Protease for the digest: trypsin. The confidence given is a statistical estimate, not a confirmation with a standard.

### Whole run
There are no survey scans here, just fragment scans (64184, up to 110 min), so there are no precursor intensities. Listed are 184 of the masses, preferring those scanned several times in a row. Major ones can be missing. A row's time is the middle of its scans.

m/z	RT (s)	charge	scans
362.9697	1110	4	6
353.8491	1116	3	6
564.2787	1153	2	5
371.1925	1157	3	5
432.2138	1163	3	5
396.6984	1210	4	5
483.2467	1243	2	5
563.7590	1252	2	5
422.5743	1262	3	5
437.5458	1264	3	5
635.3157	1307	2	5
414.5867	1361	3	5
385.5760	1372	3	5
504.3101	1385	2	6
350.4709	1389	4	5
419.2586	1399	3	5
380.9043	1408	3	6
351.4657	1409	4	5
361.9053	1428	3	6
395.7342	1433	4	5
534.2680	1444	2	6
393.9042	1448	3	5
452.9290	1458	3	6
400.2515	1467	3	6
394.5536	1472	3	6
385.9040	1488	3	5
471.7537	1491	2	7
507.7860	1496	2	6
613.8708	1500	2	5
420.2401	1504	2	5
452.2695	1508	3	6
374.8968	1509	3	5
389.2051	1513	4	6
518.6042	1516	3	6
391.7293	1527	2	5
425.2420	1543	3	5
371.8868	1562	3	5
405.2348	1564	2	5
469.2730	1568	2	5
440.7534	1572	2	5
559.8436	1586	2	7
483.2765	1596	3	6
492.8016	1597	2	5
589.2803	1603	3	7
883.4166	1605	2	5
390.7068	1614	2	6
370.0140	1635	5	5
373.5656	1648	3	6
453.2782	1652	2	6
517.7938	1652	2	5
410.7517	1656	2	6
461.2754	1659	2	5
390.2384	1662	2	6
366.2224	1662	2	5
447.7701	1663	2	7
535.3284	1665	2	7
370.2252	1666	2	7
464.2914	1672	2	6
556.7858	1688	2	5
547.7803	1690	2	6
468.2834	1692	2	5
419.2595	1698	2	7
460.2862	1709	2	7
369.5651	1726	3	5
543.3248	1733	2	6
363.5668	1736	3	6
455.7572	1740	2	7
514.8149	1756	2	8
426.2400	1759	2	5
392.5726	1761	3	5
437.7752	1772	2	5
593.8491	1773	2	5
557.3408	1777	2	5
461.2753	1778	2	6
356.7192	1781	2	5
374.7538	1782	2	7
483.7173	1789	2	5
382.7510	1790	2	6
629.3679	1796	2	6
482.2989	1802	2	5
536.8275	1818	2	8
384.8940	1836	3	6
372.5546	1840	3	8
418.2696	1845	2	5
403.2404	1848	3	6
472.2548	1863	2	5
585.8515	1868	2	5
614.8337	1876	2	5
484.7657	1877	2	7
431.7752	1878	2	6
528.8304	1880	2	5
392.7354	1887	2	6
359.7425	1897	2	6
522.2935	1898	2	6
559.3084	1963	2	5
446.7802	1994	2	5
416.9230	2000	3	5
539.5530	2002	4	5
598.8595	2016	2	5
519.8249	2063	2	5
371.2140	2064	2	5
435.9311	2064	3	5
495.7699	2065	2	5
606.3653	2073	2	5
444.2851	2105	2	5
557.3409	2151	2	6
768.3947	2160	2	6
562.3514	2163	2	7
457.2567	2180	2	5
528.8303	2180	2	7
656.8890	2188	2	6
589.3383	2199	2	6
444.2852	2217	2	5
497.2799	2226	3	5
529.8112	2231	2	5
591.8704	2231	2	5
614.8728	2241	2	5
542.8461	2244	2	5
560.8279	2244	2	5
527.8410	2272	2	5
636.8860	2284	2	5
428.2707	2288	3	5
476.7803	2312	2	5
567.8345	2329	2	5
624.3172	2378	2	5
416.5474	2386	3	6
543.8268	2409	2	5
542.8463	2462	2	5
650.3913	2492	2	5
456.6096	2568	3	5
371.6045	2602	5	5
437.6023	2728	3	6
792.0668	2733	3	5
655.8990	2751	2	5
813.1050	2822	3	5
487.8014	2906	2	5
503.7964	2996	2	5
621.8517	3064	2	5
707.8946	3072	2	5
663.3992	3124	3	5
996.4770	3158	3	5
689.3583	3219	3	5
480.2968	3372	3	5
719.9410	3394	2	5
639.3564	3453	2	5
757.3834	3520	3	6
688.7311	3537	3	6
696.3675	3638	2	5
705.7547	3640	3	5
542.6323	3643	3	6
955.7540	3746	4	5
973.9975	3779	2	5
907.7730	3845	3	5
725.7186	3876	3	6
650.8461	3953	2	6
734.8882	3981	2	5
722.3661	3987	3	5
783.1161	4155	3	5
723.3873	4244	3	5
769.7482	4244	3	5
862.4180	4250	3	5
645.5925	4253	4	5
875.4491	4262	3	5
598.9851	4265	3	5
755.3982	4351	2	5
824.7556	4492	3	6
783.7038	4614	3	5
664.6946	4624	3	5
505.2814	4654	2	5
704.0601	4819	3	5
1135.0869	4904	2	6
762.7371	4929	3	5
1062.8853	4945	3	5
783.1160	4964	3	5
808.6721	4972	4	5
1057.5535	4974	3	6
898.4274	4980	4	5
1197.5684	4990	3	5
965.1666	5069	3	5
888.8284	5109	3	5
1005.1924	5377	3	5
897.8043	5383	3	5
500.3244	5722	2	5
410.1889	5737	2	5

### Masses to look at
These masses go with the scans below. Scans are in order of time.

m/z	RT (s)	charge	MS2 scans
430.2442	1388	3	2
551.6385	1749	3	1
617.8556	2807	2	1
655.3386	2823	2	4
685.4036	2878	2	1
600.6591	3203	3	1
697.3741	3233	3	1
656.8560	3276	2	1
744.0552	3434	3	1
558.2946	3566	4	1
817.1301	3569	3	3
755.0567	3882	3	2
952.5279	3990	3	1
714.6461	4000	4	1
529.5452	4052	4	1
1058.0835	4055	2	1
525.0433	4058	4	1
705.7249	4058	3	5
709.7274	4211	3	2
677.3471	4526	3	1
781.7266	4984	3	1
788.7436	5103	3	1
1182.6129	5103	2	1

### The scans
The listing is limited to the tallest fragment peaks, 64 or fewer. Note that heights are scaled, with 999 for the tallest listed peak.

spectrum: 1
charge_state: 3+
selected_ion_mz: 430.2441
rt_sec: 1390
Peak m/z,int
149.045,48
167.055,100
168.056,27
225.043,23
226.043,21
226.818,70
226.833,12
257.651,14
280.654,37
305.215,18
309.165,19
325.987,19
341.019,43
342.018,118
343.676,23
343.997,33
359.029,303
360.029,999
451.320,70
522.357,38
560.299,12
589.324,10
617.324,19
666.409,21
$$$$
Leading candidate: [+304.2071]-M[+15.9949]GNGSAK[+304.2071] (prob. 90%)
Peak assignments:
305.215  whole tag
451.320  y1+
522.357  y2+
666.409  y4+

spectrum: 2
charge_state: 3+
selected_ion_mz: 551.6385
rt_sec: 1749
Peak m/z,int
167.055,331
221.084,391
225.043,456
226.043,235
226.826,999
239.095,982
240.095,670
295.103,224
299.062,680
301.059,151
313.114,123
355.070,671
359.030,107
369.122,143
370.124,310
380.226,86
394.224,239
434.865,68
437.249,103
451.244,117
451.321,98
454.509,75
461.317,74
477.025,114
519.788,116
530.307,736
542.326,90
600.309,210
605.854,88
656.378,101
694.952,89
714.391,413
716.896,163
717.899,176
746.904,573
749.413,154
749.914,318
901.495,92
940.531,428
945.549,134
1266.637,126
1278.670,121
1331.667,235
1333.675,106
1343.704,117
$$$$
Leading candidate: [+304.2071]-RPNDNPGM[+15.9949]K[+304.2071] (prob. 90%)
Peak assignments:
394.224  b4++
451.244  b5++
451.321  y1+
461.317  b1+
530.307  precursor-CH4SO+++

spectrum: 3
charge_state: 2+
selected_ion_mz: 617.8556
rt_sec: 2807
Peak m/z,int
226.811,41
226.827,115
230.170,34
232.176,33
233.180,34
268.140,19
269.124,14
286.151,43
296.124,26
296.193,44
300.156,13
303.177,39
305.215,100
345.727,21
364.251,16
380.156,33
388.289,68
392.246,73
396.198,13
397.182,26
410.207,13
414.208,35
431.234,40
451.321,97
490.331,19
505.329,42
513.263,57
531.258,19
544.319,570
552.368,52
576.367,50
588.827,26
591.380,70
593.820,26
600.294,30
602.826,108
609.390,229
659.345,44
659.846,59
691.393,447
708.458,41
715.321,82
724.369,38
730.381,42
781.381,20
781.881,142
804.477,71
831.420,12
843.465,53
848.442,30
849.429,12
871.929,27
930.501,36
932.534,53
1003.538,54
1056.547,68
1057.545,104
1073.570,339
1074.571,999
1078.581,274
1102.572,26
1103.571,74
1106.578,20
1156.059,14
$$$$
Leading candidate: [+304.2071]-SLADIQQR (prob. 99%)
Peak assignments:
286.151  y2-NH3+
300.156  internal LAD
303.177  y2+
305.215  whole tag
364.251  a1+
392.246  b1+
414.208  y3-NH3+
431.234  y3+
505.329  b2+
544.319  y4+
576.367  b3+
659.345  y5+
691.393  b4+
730.381  y6+
804.477  b5+
843.465  y7+
932.534  b6+

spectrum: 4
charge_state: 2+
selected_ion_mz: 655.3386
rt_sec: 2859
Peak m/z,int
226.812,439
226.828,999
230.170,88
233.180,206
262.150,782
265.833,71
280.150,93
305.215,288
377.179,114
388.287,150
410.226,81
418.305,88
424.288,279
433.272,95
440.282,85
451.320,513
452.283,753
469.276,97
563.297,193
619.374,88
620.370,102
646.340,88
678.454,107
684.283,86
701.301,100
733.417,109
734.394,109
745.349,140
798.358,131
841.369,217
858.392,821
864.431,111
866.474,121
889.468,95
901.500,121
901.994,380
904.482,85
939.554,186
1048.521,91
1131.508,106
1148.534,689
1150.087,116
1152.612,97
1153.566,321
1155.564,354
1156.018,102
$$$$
Leading candidate: [+304.2071]-FPPSAEDSR (prob. 60%)
Peak assignments:
262.150  y2+
305.215  whole tag
377.179  y3+
424.288  a1+
452.283  b1+
646.340  precursor-H2O++
733.417  b4+
841.369  y8-NH3+
858.392  y8+
1048.521  b7+

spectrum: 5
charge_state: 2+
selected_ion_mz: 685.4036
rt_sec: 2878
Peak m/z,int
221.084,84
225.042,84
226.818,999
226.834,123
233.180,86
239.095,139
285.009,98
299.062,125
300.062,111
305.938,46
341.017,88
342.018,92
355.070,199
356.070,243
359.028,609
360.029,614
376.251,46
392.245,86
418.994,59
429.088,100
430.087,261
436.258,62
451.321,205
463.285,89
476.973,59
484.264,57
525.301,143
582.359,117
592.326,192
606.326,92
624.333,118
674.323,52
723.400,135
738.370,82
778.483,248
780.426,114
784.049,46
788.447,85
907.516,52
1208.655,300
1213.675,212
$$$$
Leading candidate: [+304.2071]-SAEPVMK[+304.2071] (prob. 95%)
Peak assignments:
392.245  b1+
451.321  y1+
463.285  b2+
582.359  y2+
592.326  b3+
778.483  y4+
788.447  b5+
907.516  y5+

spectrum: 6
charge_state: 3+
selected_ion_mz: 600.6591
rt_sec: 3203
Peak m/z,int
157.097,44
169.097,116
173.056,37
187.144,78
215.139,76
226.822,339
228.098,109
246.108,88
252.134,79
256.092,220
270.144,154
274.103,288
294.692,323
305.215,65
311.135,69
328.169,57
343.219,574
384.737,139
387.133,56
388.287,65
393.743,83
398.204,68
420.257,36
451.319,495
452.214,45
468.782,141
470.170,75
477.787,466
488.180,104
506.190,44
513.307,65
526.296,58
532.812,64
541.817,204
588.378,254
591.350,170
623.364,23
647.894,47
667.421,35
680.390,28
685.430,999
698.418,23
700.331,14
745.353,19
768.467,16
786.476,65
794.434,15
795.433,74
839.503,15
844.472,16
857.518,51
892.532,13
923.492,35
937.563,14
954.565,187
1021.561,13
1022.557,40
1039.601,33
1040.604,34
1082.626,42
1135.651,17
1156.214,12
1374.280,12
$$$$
Leading candidate: DGTMTLVGAPATPHK[+304.2071] (prob. 99%)
Peak assignments:
157.097  internal VG
169.097  internal AP
173.056  b2+
187.144  internal TL-CO
215.139  internal TL
246.108  a3+
252.134  internal PAT-H2O
256.092  b3-H2O+
270.144  internal PAT
274.103  b3+
294.692  y2++
305.215  whole tag
343.219  y3++
384.737  y4-H2O++
387.133  b4-H2O+
393.743  y4++
420.257  y5-H2O++
451.319  y1+
468.782  y6-H2O++
477.787  y6++
488.180  b5-H2O+
506.190  b5+
513.307  y7++
532.812  y8-H2O++
541.817  y8++
588.378  y2+
591.350  y9++
647.894  y10++
667.421  y3-H2O+
685.430  y3+
698.418  y11++
700.331  b7-H2O+
768.467  y4-H2O+
786.476  y4+
839.503  y5-H2O+
857.518  y5+
954.565  y6+
1082.626  y8+

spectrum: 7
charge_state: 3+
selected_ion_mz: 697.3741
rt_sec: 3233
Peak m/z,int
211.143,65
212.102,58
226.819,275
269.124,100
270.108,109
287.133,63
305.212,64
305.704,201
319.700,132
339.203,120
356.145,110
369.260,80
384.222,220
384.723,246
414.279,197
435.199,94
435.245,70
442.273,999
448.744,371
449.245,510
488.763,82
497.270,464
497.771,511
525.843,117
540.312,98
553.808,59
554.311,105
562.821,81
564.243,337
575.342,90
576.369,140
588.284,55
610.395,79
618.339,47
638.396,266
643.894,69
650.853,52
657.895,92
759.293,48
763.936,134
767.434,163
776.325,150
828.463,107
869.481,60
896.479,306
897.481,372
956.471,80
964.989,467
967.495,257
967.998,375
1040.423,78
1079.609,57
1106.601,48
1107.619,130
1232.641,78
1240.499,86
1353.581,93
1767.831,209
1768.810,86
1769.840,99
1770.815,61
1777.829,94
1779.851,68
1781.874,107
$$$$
Leading candidate: [+304.2071]-K[+304.2071]LAETYPDEMER (prob. 98%)
Peak assignments:
287.133  y2-NH3+
305.212  whole tag
369.260  b1++
435.199  y3+
525.843  b4++
564.243  y4+
576.369  b5++
657.895  b6++
759.293  y6-NH3+
763.936  b8++
776.325  y6+
828.463  b9++
1040.423  y8+
1240.499  y10+
1353.581  y11+

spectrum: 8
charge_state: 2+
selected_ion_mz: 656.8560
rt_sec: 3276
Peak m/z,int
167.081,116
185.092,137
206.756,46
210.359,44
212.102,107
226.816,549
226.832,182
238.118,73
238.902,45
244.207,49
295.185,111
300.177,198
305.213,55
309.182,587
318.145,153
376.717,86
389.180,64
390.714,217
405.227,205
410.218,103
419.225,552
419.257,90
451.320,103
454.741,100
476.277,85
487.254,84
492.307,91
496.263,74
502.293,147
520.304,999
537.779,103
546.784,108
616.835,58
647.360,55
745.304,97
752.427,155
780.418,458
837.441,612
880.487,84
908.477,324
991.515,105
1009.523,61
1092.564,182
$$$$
Leading candidate: [+304.2071]-GGTPYGATTIA (prob. 99%)
Peak assignments:
305.213  whole tag
318.145  internal PYG
389.180  internal PYGA
419.257  b2+
492.307  a3+
502.293  b3-H2O+
520.304  b3+
752.427  a5+
780.418  b5+
837.441  b6+
880.487  a7+
908.477  b7+
991.515  b8-H2O+
1009.523  b8+
1092.564  b9-H2O+

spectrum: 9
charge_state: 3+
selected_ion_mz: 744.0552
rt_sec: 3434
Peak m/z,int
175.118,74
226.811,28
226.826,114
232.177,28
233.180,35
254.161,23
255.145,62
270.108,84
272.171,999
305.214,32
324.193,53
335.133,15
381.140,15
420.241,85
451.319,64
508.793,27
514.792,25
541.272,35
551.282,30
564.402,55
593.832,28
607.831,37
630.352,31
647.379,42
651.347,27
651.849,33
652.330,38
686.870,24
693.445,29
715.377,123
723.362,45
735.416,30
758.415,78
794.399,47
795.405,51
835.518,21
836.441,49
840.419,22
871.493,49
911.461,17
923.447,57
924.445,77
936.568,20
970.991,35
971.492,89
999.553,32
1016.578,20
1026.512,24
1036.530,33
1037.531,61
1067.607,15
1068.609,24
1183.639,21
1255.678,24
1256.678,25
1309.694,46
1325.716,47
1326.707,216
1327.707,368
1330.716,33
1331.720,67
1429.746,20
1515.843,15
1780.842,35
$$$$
Leading candidate: [+304.2071]-LGMHDASDEALRVELNR (prob. 90%)
Peak assignments:
175.118  y1+
305.214  whole tag
607.831  y10++
630.352  y5+
651.347  y11++
651.849  y11++ isotope
686.870  y12++
911.461  b6-H2O+
971.492  b15++
Another precursor seems to contribute: [+304.2071]-DMTAAELK[+304.2071] (2+, m/z 743.92): y1+ 451.319, b2+ 551.282, y2+ 564.402, b3+ 652.330, y3+ 693.445, b5+ 794.399, y5+ 835.518, b6+ 923.447, y6+ 936.568, b7+ 1036.530, y7+ 1067.607

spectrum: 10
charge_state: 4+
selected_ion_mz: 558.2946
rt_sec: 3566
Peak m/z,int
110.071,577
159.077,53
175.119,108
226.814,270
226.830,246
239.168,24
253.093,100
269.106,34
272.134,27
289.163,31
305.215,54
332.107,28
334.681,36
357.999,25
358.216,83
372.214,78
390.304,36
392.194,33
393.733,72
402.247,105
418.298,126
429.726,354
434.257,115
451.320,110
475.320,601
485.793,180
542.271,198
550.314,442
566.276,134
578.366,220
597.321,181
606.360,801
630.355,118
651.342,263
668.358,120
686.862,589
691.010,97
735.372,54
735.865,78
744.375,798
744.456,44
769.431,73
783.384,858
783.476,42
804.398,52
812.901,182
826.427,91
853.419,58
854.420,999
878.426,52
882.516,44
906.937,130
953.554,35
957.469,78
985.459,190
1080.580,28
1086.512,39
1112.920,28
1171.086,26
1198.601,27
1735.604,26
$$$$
Same neutral mass as scan 9, in a different charge state, but 2 min later. Shared peaks include that scan's y1+, y5+, y11++ and y12++.
Leading candidate: [+304.2071]-LGMHDASDEALRVELNR (prob. 99%)
Peak assignments:
110.071  Imm-H
159.077  internal AS
175.119  y1+
253.093  internal HD
269.106  internal MH
272.134  y2-NH3+
289.163  y2+
305.215  whole tag
332.107  internal SDE
372.214  b4++
390.304  a1+
393.733  y6++
402.247  y3+
418.298  b1+
429.726  b5++
475.320  b2+
485.793  y8++
542.271  y14+++
550.314  y9++
566.276  b8++
578.366  a3+
606.360  b3+
630.355  y5+
651.342  y11++
686.862  y12++
735.372  y13-H2O++
735.865  y13-NH3++
744.375  y13++
769.431  y6-NH3+
804.398  y14-NH3++
812.901  y14++
878.426  y15++
882.516  y7-NH3+
906.937  y16++
953.554  y8-NH3+

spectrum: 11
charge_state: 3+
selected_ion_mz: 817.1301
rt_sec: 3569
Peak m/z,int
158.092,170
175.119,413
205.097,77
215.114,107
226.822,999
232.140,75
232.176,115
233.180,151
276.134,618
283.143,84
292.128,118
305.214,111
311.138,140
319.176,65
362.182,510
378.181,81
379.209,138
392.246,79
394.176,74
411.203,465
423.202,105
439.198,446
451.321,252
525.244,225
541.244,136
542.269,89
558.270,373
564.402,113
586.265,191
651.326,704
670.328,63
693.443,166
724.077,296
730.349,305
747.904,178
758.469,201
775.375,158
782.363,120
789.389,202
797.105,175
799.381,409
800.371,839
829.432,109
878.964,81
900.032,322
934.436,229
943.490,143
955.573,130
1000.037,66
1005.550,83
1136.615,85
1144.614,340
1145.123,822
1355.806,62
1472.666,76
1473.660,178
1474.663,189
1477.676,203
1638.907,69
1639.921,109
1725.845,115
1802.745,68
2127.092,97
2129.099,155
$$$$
Leading candidate: [+304.2071]-SSGDPADQK[+304.2071]YVELK[+304.2071] (prob. 99%)
Peak assignments:
305.214  whole tag
392.246  b1+
451.321  y1+
564.402  y2+
651.326  b4+
693.443  y3+
747.904  b9++
758.469  y7++
829.432  b10++
878.964  b11++
900.032  y10++
934.436  b7+
943.490  b12++
955.573  y5+
1000.037  b13++

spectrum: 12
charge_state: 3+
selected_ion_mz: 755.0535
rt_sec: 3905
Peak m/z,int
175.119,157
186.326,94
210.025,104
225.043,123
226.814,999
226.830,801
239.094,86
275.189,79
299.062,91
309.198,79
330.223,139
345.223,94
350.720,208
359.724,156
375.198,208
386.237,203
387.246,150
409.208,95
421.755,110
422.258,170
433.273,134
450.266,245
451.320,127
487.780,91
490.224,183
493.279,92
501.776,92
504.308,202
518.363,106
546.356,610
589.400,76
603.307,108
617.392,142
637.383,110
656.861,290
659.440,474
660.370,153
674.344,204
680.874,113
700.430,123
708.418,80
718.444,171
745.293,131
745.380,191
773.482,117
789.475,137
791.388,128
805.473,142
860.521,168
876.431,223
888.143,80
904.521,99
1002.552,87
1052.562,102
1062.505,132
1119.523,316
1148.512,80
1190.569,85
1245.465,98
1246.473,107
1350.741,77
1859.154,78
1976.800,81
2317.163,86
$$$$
Leading candidate: no reliable match

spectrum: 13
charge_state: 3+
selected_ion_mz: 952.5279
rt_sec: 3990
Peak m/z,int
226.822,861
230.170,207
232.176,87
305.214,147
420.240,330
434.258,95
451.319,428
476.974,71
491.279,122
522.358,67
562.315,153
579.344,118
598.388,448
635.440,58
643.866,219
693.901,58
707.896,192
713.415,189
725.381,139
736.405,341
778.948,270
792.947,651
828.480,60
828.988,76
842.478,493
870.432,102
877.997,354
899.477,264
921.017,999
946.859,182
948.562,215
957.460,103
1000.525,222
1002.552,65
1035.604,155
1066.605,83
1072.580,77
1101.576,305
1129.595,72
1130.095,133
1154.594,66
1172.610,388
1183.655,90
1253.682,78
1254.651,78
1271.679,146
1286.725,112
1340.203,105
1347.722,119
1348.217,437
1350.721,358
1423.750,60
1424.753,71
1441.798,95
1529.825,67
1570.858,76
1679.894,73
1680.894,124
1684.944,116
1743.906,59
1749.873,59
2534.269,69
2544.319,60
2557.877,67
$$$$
Leading candidate: [+304.2071]-DAAYK[+304.2071]EQGLVATTGEDFK[+304.2071] (prob. 99%)
Peak assignments:
305.214  whole tag
420.240  b1+
451.319  y1+
491.279  b2+
562.315  b3+
579.344  b5++
598.388  y2+
643.866  b6++
707.896  b7++
713.415  y3+
725.381  b4+
736.405  b8++
792.947  b9++
842.478  b10++
877.997  b11++
899.477  y5+
946.859  precursor-NH3+++
1000.525  y6+
1101.576  y7+
1129.595  b16++
1130.095  b16++ isotope
1154.594  y8-H2O+
1172.610  y8+
1253.682  y9-H2O+
1254.651  y9-NH3+
1271.679  y9+
1286.725  b6+
1424.753  y11-NH3+
1441.798  y11+

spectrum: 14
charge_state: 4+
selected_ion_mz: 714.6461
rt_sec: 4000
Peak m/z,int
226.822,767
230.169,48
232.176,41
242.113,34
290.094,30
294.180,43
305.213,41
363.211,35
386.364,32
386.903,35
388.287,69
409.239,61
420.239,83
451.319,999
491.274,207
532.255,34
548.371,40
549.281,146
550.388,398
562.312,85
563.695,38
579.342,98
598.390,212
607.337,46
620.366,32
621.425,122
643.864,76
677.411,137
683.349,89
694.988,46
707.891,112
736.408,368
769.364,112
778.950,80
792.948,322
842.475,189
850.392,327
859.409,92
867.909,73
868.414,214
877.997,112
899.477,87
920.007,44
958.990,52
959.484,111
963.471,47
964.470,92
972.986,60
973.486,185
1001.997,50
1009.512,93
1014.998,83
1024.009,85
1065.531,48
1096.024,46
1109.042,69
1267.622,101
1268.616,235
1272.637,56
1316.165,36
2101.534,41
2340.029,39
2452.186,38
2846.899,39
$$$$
The same neutral mass as scan 13, in a different charge state and at about the same time. Shared peaks include that scan's b7++, b8++, b9++, b10++, b11++, y1+, y2+ and y5+.
Leading candidate: [+304.2071]-DAAYK[+304.2071]EQGLVATTGEDFK[+304.2071] (prob. 99%)
Peak assignments:
305.213  whole tag
420.239  b1+
451.319  y1+
491.274  b2+
562.312  b3+
579.342  b5++
598.390  y2+
643.864  b6++
707.891  b7++
736.408  b8++
792.948  b9++
842.475  b10++
877.997  b11++
899.477  y5+
920.007  b12-NH3++

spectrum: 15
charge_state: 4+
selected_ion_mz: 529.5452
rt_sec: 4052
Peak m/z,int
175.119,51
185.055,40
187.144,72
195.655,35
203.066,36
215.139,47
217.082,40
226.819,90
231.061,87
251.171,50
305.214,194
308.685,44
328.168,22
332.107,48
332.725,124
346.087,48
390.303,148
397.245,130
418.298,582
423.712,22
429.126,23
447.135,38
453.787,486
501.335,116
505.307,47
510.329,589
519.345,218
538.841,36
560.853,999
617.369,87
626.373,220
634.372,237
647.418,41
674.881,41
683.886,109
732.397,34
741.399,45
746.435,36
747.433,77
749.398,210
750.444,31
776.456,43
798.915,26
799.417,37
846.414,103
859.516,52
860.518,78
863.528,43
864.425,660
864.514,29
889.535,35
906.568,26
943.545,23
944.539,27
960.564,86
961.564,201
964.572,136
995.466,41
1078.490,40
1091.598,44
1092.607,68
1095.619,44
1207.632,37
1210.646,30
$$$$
Leading candidate: [+304.2071]-LTDDDMTIIEGK[+304.2071]R (prob. 99%)
Peak assignments:
175.119  y1+
187.144  internal TI-CO
203.066  internal DD-CO
215.139  internal TI
217.082  internal TD
231.061  internal DD
305.214  whole tag
332.107  internal TDD
332.725  y3++
346.087  internal DDD
390.303  a1+
397.245  y4++
418.298  b1+
447.135  internal TDDD
453.787  y5++
501.335  b2-H2O+
510.329  y6++
519.345  b2+
560.853  y7++
617.369  y8-H2O++
626.373  y8++
634.372  b3+
647.418  y3-NH3+
674.881  y9-H2O++
683.886  y9++
732.397  y10-H2O++
741.399  y10++
749.398  b4+
776.456  y4-NH3+
798.915  y11++
799.417  y11++ isotope
846.414  b5-H2O+
864.425  b5+
889.535  y5-NH3+
906.568  y5+
995.466  b6+

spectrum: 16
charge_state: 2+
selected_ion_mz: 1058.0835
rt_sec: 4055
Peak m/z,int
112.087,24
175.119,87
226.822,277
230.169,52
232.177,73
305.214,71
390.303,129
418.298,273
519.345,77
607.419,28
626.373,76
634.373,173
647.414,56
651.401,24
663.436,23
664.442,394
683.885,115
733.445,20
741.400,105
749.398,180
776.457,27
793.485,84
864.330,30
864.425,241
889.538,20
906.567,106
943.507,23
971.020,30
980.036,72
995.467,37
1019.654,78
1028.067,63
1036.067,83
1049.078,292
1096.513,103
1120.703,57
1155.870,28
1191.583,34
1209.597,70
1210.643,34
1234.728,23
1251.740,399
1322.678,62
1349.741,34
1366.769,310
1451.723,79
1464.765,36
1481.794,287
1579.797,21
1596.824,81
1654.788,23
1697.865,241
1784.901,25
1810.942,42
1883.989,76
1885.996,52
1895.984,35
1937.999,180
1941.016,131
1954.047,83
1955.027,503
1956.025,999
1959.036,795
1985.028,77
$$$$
Same neutral mass as scan 15, at another charge and at about the same time. Shared peaks include that scan's b4+, b5+, b6+, y1+, y5+, y8++, y9++ and y10++.
Leading candidate: [+304.2071]-LTDDDMTIIEGK[+304.2071]R (prob. 99%)
Peak assignments:
112.087  Imm-R-NH3
175.119  y1+
305.214  whole tag
390.303  a1+
418.298  b1+
519.345  b2+
607.419  y2+
626.373  y8++
634.373  b3+
647.414  y3-NH3+
664.442  y3+
683.885  y9++
741.400  y10++
749.398  b4+
776.457  y4-NH3+
793.485  y4+
864.425  b5+
889.538  y5-NH3+
906.567  y5+
971.020  b12++
995.467  b6+
1019.654  y6+
1049.078  precursor-H2O++
1096.513  b7+
1120.703  y7+
1191.583  b8-H2O+
1209.597  b8+
1251.740  y8+
1322.678  b9+
1349.741  y9-NH3+
1366.769  y9+
1451.723  b10+
1464.765  y10-NH3+
1481.794  y10+
1579.797  y11-NH3+
1596.824  y11+
1697.865  y12+

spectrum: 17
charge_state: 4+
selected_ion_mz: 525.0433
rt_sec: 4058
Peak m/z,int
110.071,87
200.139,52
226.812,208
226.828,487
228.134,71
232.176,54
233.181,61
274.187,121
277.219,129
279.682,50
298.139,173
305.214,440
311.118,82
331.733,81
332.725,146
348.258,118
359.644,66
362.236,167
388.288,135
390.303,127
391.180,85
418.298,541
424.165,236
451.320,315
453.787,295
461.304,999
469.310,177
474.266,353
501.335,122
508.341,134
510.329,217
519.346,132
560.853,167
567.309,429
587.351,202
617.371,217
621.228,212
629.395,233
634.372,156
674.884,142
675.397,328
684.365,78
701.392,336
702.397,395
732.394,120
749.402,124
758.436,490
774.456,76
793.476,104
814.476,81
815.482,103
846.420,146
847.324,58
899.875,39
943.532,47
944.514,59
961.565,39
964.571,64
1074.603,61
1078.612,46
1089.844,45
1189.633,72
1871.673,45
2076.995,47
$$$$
Relative to scan 15, the neutral mass is about 18.01 Da lighter. Recurring here: scan 15's b1+, b2+, b3+, b4+, y3++, y5++, y6++ and y7++. Moved by the same mass, divided by the ion's charge: scan 15's b5+ to 846.420, y9++ to 674.884, y10++ to 732.394.
Leading candidate: [+304.2071]-LTDDD[-18.0106]MTIIEGK[+304.2071]R (prob. 85%)
Peak assignments:
305.214  whole tag
332.725  y3++
390.303  a1+
418.298  b1+
453.787  y5++
501.335  b2-H2O+
510.329  y6++
519.346  b2+
560.853  y7++
617.371  y8-H2O++
634.372  b3+
674.884  y9++
732.394  y10++
749.402  b4+
793.476  y4+
846.420  b5+

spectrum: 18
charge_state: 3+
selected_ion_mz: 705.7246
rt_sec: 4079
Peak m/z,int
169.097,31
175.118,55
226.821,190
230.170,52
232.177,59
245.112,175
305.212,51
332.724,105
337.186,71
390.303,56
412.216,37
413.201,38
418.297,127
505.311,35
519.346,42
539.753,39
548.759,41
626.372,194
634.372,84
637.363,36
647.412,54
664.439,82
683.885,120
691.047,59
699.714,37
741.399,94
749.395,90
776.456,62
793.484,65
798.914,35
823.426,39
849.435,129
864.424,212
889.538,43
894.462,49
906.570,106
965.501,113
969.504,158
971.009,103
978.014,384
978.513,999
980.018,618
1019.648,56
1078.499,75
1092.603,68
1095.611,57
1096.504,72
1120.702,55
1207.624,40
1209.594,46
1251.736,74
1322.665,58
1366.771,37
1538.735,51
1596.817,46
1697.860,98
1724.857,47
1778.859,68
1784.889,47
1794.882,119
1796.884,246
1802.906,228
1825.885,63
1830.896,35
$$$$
Same neutral mass as scan 15, at another charge and at about the same time. Shared peaks include that scan's b5+, y1+, y3++, y5+, y8++, y9++, y10++ and y11++.
Leading candidate: [+304.2071]-LTDDDMTIIEGK[+304.2071]R (prob. 99%)
Peak assignments:
175.118  y1+
305.212  whole tag
332.724  y3++
390.303  a1+
418.297  b1+
519.346  b2+
626.372  y8++
634.372  b3+
647.412  y3-NH3+
664.439  y3+
683.885  y9++
699.714  precursor-H2O+++
741.399  y10++
749.395  b4+
776.456  y4-NH3+
793.484  y4+
798.914  y11++
849.435  y12++
864.424  b5+
889.538  y5-NH3+
906.570  y5+
1019.648  y6+
1078.499  b7-H2O+
1096.504  b7+
1120.702  y7+
1209.594  b8+
1251.736  y8+
1366.771  y9+
1596.817  y11+
1697.860  y12+

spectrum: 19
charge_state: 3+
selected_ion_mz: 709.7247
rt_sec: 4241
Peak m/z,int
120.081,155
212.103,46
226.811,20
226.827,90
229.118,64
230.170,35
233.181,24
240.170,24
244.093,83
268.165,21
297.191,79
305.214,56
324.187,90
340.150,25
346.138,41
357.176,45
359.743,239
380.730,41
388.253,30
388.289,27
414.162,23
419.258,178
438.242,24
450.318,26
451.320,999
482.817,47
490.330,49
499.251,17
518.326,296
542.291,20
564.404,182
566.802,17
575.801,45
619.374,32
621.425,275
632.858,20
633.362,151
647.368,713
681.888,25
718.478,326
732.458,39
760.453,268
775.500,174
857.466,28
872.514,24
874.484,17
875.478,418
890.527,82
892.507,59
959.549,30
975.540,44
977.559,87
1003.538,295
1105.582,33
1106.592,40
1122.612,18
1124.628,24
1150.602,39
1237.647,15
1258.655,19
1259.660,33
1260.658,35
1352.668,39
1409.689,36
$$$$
Leading candidate: [+304.2071]-NVELDQFSDGPGIK[+304.2071] (prob. 99%)
Peak assignments:
120.081  Imm-F
212.103  internal GPG
229.118  internal VE
244.093  internal DQ
268.165  internal PGI
305.214  whole tag
357.176  internal LDQ
359.743  y4++
388.253  y5++
419.258  b1+
451.320  y1+
490.330  a2+
518.326  b2+
564.404  y2+
619.374  a3+
621.425  y3+
647.368  b3+
718.478  y4+
732.458  a4+
760.453  b4+
775.500  y5+
857.466  b5-H2O+
872.514  y6-H2O+
875.478  b5+
890.527  y6+
959.549  y7-H2O+
975.540  a6+
977.559  y7+
1003.538  b6+
1122.612  a7+
1124.628  y8+
1150.602  b7+
1237.647  b8+
1352.668  b9+
1409.689  b10+

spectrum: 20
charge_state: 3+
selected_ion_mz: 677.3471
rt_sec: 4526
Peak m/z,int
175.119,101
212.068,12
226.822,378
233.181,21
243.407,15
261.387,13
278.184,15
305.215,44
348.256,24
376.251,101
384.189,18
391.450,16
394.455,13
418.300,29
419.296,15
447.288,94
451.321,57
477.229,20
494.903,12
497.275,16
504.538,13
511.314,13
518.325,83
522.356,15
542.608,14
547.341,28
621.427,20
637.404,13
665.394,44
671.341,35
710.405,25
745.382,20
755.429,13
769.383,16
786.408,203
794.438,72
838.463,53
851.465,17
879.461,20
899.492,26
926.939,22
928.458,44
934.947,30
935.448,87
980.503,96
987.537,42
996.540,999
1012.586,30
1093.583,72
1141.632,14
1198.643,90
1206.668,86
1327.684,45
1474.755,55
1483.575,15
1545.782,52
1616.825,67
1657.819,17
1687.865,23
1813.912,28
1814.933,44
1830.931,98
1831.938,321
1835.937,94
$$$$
Leading candidate: unassigned

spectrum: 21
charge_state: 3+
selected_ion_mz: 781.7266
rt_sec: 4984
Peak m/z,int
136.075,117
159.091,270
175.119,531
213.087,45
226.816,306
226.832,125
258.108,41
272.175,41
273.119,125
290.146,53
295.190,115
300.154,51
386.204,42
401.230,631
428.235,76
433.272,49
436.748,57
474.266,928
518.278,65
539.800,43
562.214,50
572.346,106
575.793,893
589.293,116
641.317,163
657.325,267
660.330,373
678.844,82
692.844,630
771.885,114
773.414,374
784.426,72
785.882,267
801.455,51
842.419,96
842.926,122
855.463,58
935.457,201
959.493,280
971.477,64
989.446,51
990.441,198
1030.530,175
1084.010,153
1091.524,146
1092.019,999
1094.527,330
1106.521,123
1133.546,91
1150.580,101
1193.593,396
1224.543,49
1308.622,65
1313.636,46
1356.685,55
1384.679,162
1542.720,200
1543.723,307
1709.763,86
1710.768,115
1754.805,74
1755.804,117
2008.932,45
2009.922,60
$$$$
Leading candidate: [+304.2071]-QRPDAYDYAWLADALDR (prob. 99%)
Peak assignments:
136.075  Imm-Y
159.091  Imm-W
175.119  y1+
213.087  internal PD
258.108  internal ADA
273.119  y2-NH3+
290.146  y2+
295.190  b2++
300.154  internal LAD
386.204  y3-NH3+
401.230  b4++
428.235  b5-NH3++
433.272  b1+
436.748  b5++
474.266  y4+
518.278  b6++
562.214  internal PDAYD
572.346  b2-NH3+
575.793  b7++
589.293  y5+
657.325  b8++
660.330  y6+
692.844  b9++
773.414  y7+
784.426  b4-NH3+
785.882  b10++
801.455  b4+
842.419  b11++
842.926  b11++ isotope
855.463  b5-NH3+
935.457  b13++
959.493  y8+
1030.530  y9+
1133.546  b7-NH3+
1150.580  b7+
1193.593  y10+
1308.622  y11+
1313.636  b8+
1356.685  a9+
1384.679  b9+
1542.720  y13+
1543.723  y13+ isotope
1754.805  y15+
1755.804  y15+ isotope

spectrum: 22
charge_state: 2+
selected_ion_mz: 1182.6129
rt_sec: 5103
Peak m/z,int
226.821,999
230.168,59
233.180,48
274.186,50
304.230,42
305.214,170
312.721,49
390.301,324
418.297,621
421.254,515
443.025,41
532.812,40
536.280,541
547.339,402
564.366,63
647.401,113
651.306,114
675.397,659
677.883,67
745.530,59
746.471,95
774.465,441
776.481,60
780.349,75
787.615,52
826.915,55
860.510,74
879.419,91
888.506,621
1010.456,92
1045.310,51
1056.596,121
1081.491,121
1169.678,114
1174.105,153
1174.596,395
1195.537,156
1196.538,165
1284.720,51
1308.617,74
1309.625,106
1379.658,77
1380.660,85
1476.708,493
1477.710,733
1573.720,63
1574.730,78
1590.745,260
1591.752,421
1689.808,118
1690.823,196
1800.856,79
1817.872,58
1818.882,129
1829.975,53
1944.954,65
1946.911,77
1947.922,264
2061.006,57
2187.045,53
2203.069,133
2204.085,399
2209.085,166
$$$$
Leading candidate: [+304.2071]-IEQVNPALNAMVEDDFVR (prob. 99%)
Peak assignments:
274.186  y2+
305.214  whole tag
390.301  a1+
418.297  b1+
421.254  y3+
536.280  y4+
547.339  b2+
647.401  a3+
651.306  y5+
675.397  b3+
746.471  a4+
774.465  b4+
780.349  y6+
860.510  a5+
879.419  y7+
888.506  b5+
1010.456  y8+
1056.596  b7+
1081.491  y9+
1169.678  b8+
1195.537  y10+
1196.538  y10+ isotope
1308.617  y11+
1309.625  y11+ isotope
1379.658  y12+
1380.660  y12+ isotope
1476.708  y13+
1477.710  y13+ isotope
1573.720  y14-NH3+
1574.730  y14-NH3+ isotope
1590.745  y14+
1591.752  y14+ isotope
1689.808  y15+
1690.823  y15+ isotope
1800.856  y16-NH3+
1817.872  y16+
1946.911  y17+

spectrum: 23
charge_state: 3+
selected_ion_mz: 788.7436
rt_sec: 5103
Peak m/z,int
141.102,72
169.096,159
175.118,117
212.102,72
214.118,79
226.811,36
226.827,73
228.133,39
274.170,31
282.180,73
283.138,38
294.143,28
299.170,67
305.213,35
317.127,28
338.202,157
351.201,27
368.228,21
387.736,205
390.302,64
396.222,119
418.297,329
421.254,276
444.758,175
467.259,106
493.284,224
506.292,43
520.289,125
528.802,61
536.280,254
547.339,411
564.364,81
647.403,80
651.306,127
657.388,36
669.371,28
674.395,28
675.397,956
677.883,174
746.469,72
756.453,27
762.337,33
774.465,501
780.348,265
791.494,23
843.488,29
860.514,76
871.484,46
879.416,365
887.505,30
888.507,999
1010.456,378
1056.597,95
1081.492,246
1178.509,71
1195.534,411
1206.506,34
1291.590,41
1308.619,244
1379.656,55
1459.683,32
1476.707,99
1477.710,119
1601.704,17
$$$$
The same neutral mass as scan 22, at another charge and at about the same time. Shared peaks include scan 22's y6+, y7+, y8+, y9+, y10+, y11+, y12+ and y13+.
Leading candidate: [+304.2071]-IEQVNPALNAMVEDDFVR (prob. 99%)
Peak assignments:
141.102  internal PA-CO
169.096  internal PA
175.118  y1+
212.102  internal NP
214.118  internal VN
228.133  internal QV
282.180  internal PAL
283.138  internal NPA
299.170  internal ALN
305.213  whole tag
317.127  internal NAM
390.302  a1+
396.222  internal NPAL
418.297  b1+
421.254  y3+
467.259  internal PALNA
536.280  y4+
547.339  b2+
647.403  a3+
651.306  y5+
657.388  b3-H2O+
675.397  b3+
746.469  a4+
756.453  b4-H2O+
762.337  y6-H2O+
774.465  b4+
780.348  y6+
860.514  a5+
871.484  b5-NH3+
879.416  y7+
888.507  b5+
1010.456  y8+
1056.597  b7+
1081.492  y9+
1178.509  y10-NH3+
1195.534  y10+
1291.590  y11-NH3+
1308.619  y11+
1379.656  y12+
1459.683  y13-NH3+
1476.707  y13+
1477.710  y13+ isotope

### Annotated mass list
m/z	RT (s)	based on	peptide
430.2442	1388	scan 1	[+304.2071]-M[+15.9949]GNGSAK[+304.2071]
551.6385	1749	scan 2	[+304.2071]-RPNDNPGM[+15.9949]K[+304.2071]
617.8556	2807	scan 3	[+304.2071]-SLADIQQR
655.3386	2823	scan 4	[+304.2071]-FPPSAEDSR (uncertain)
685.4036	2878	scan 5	[+304.2071]-SAEPVMK[+304.2071]
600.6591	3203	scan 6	DGTMTLVGAPATPHK[+304.2071]
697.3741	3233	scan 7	[+304.2071]-K[+304.2071]LAETYPDEMER
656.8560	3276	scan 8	[+304.2071]-GGTPYGATTIA
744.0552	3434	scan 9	[+304.2071]-LGMHDASDEALRVELNR
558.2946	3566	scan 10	[+304.2071]-LGMHDASDEALRVELNR
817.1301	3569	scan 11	[+304.2071]-SSGDPADQK[+304.2071]YVELK[+304.2071]
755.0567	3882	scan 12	no label
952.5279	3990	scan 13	[+304.2071]-DAAYK[+304.2071]EQGLVATTGEDFK[+304.2071]
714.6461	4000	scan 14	[+304.2071]-DAAYK[+304.2071]EQGLVATTGEDFK[+304.2071]
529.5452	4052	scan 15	[+304.2071]-LTDDDMTIIEGK[+304.2071]R
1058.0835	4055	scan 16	[+304.2071]-LTDDDMTIIEGK[+304.2071]R
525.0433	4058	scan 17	[+304.2071]-LTDDD[-18.0106]MTIIEGK[+304.2071]R
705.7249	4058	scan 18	[+304.2071]-LTDDDMTIIEGK[+304.2071]R
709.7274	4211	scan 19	[+304.2071]-NVELDQFSDGPGIK[+304.2071]
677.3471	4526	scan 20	no label
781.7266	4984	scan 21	[+304.2071]-QRPDAYDYAWLADALDR
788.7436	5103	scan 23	[+304.2071]-IEQVNPALNAMVEDDFVR
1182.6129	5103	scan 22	[+304.2071]-IEQVNPALNAMVEDDFVR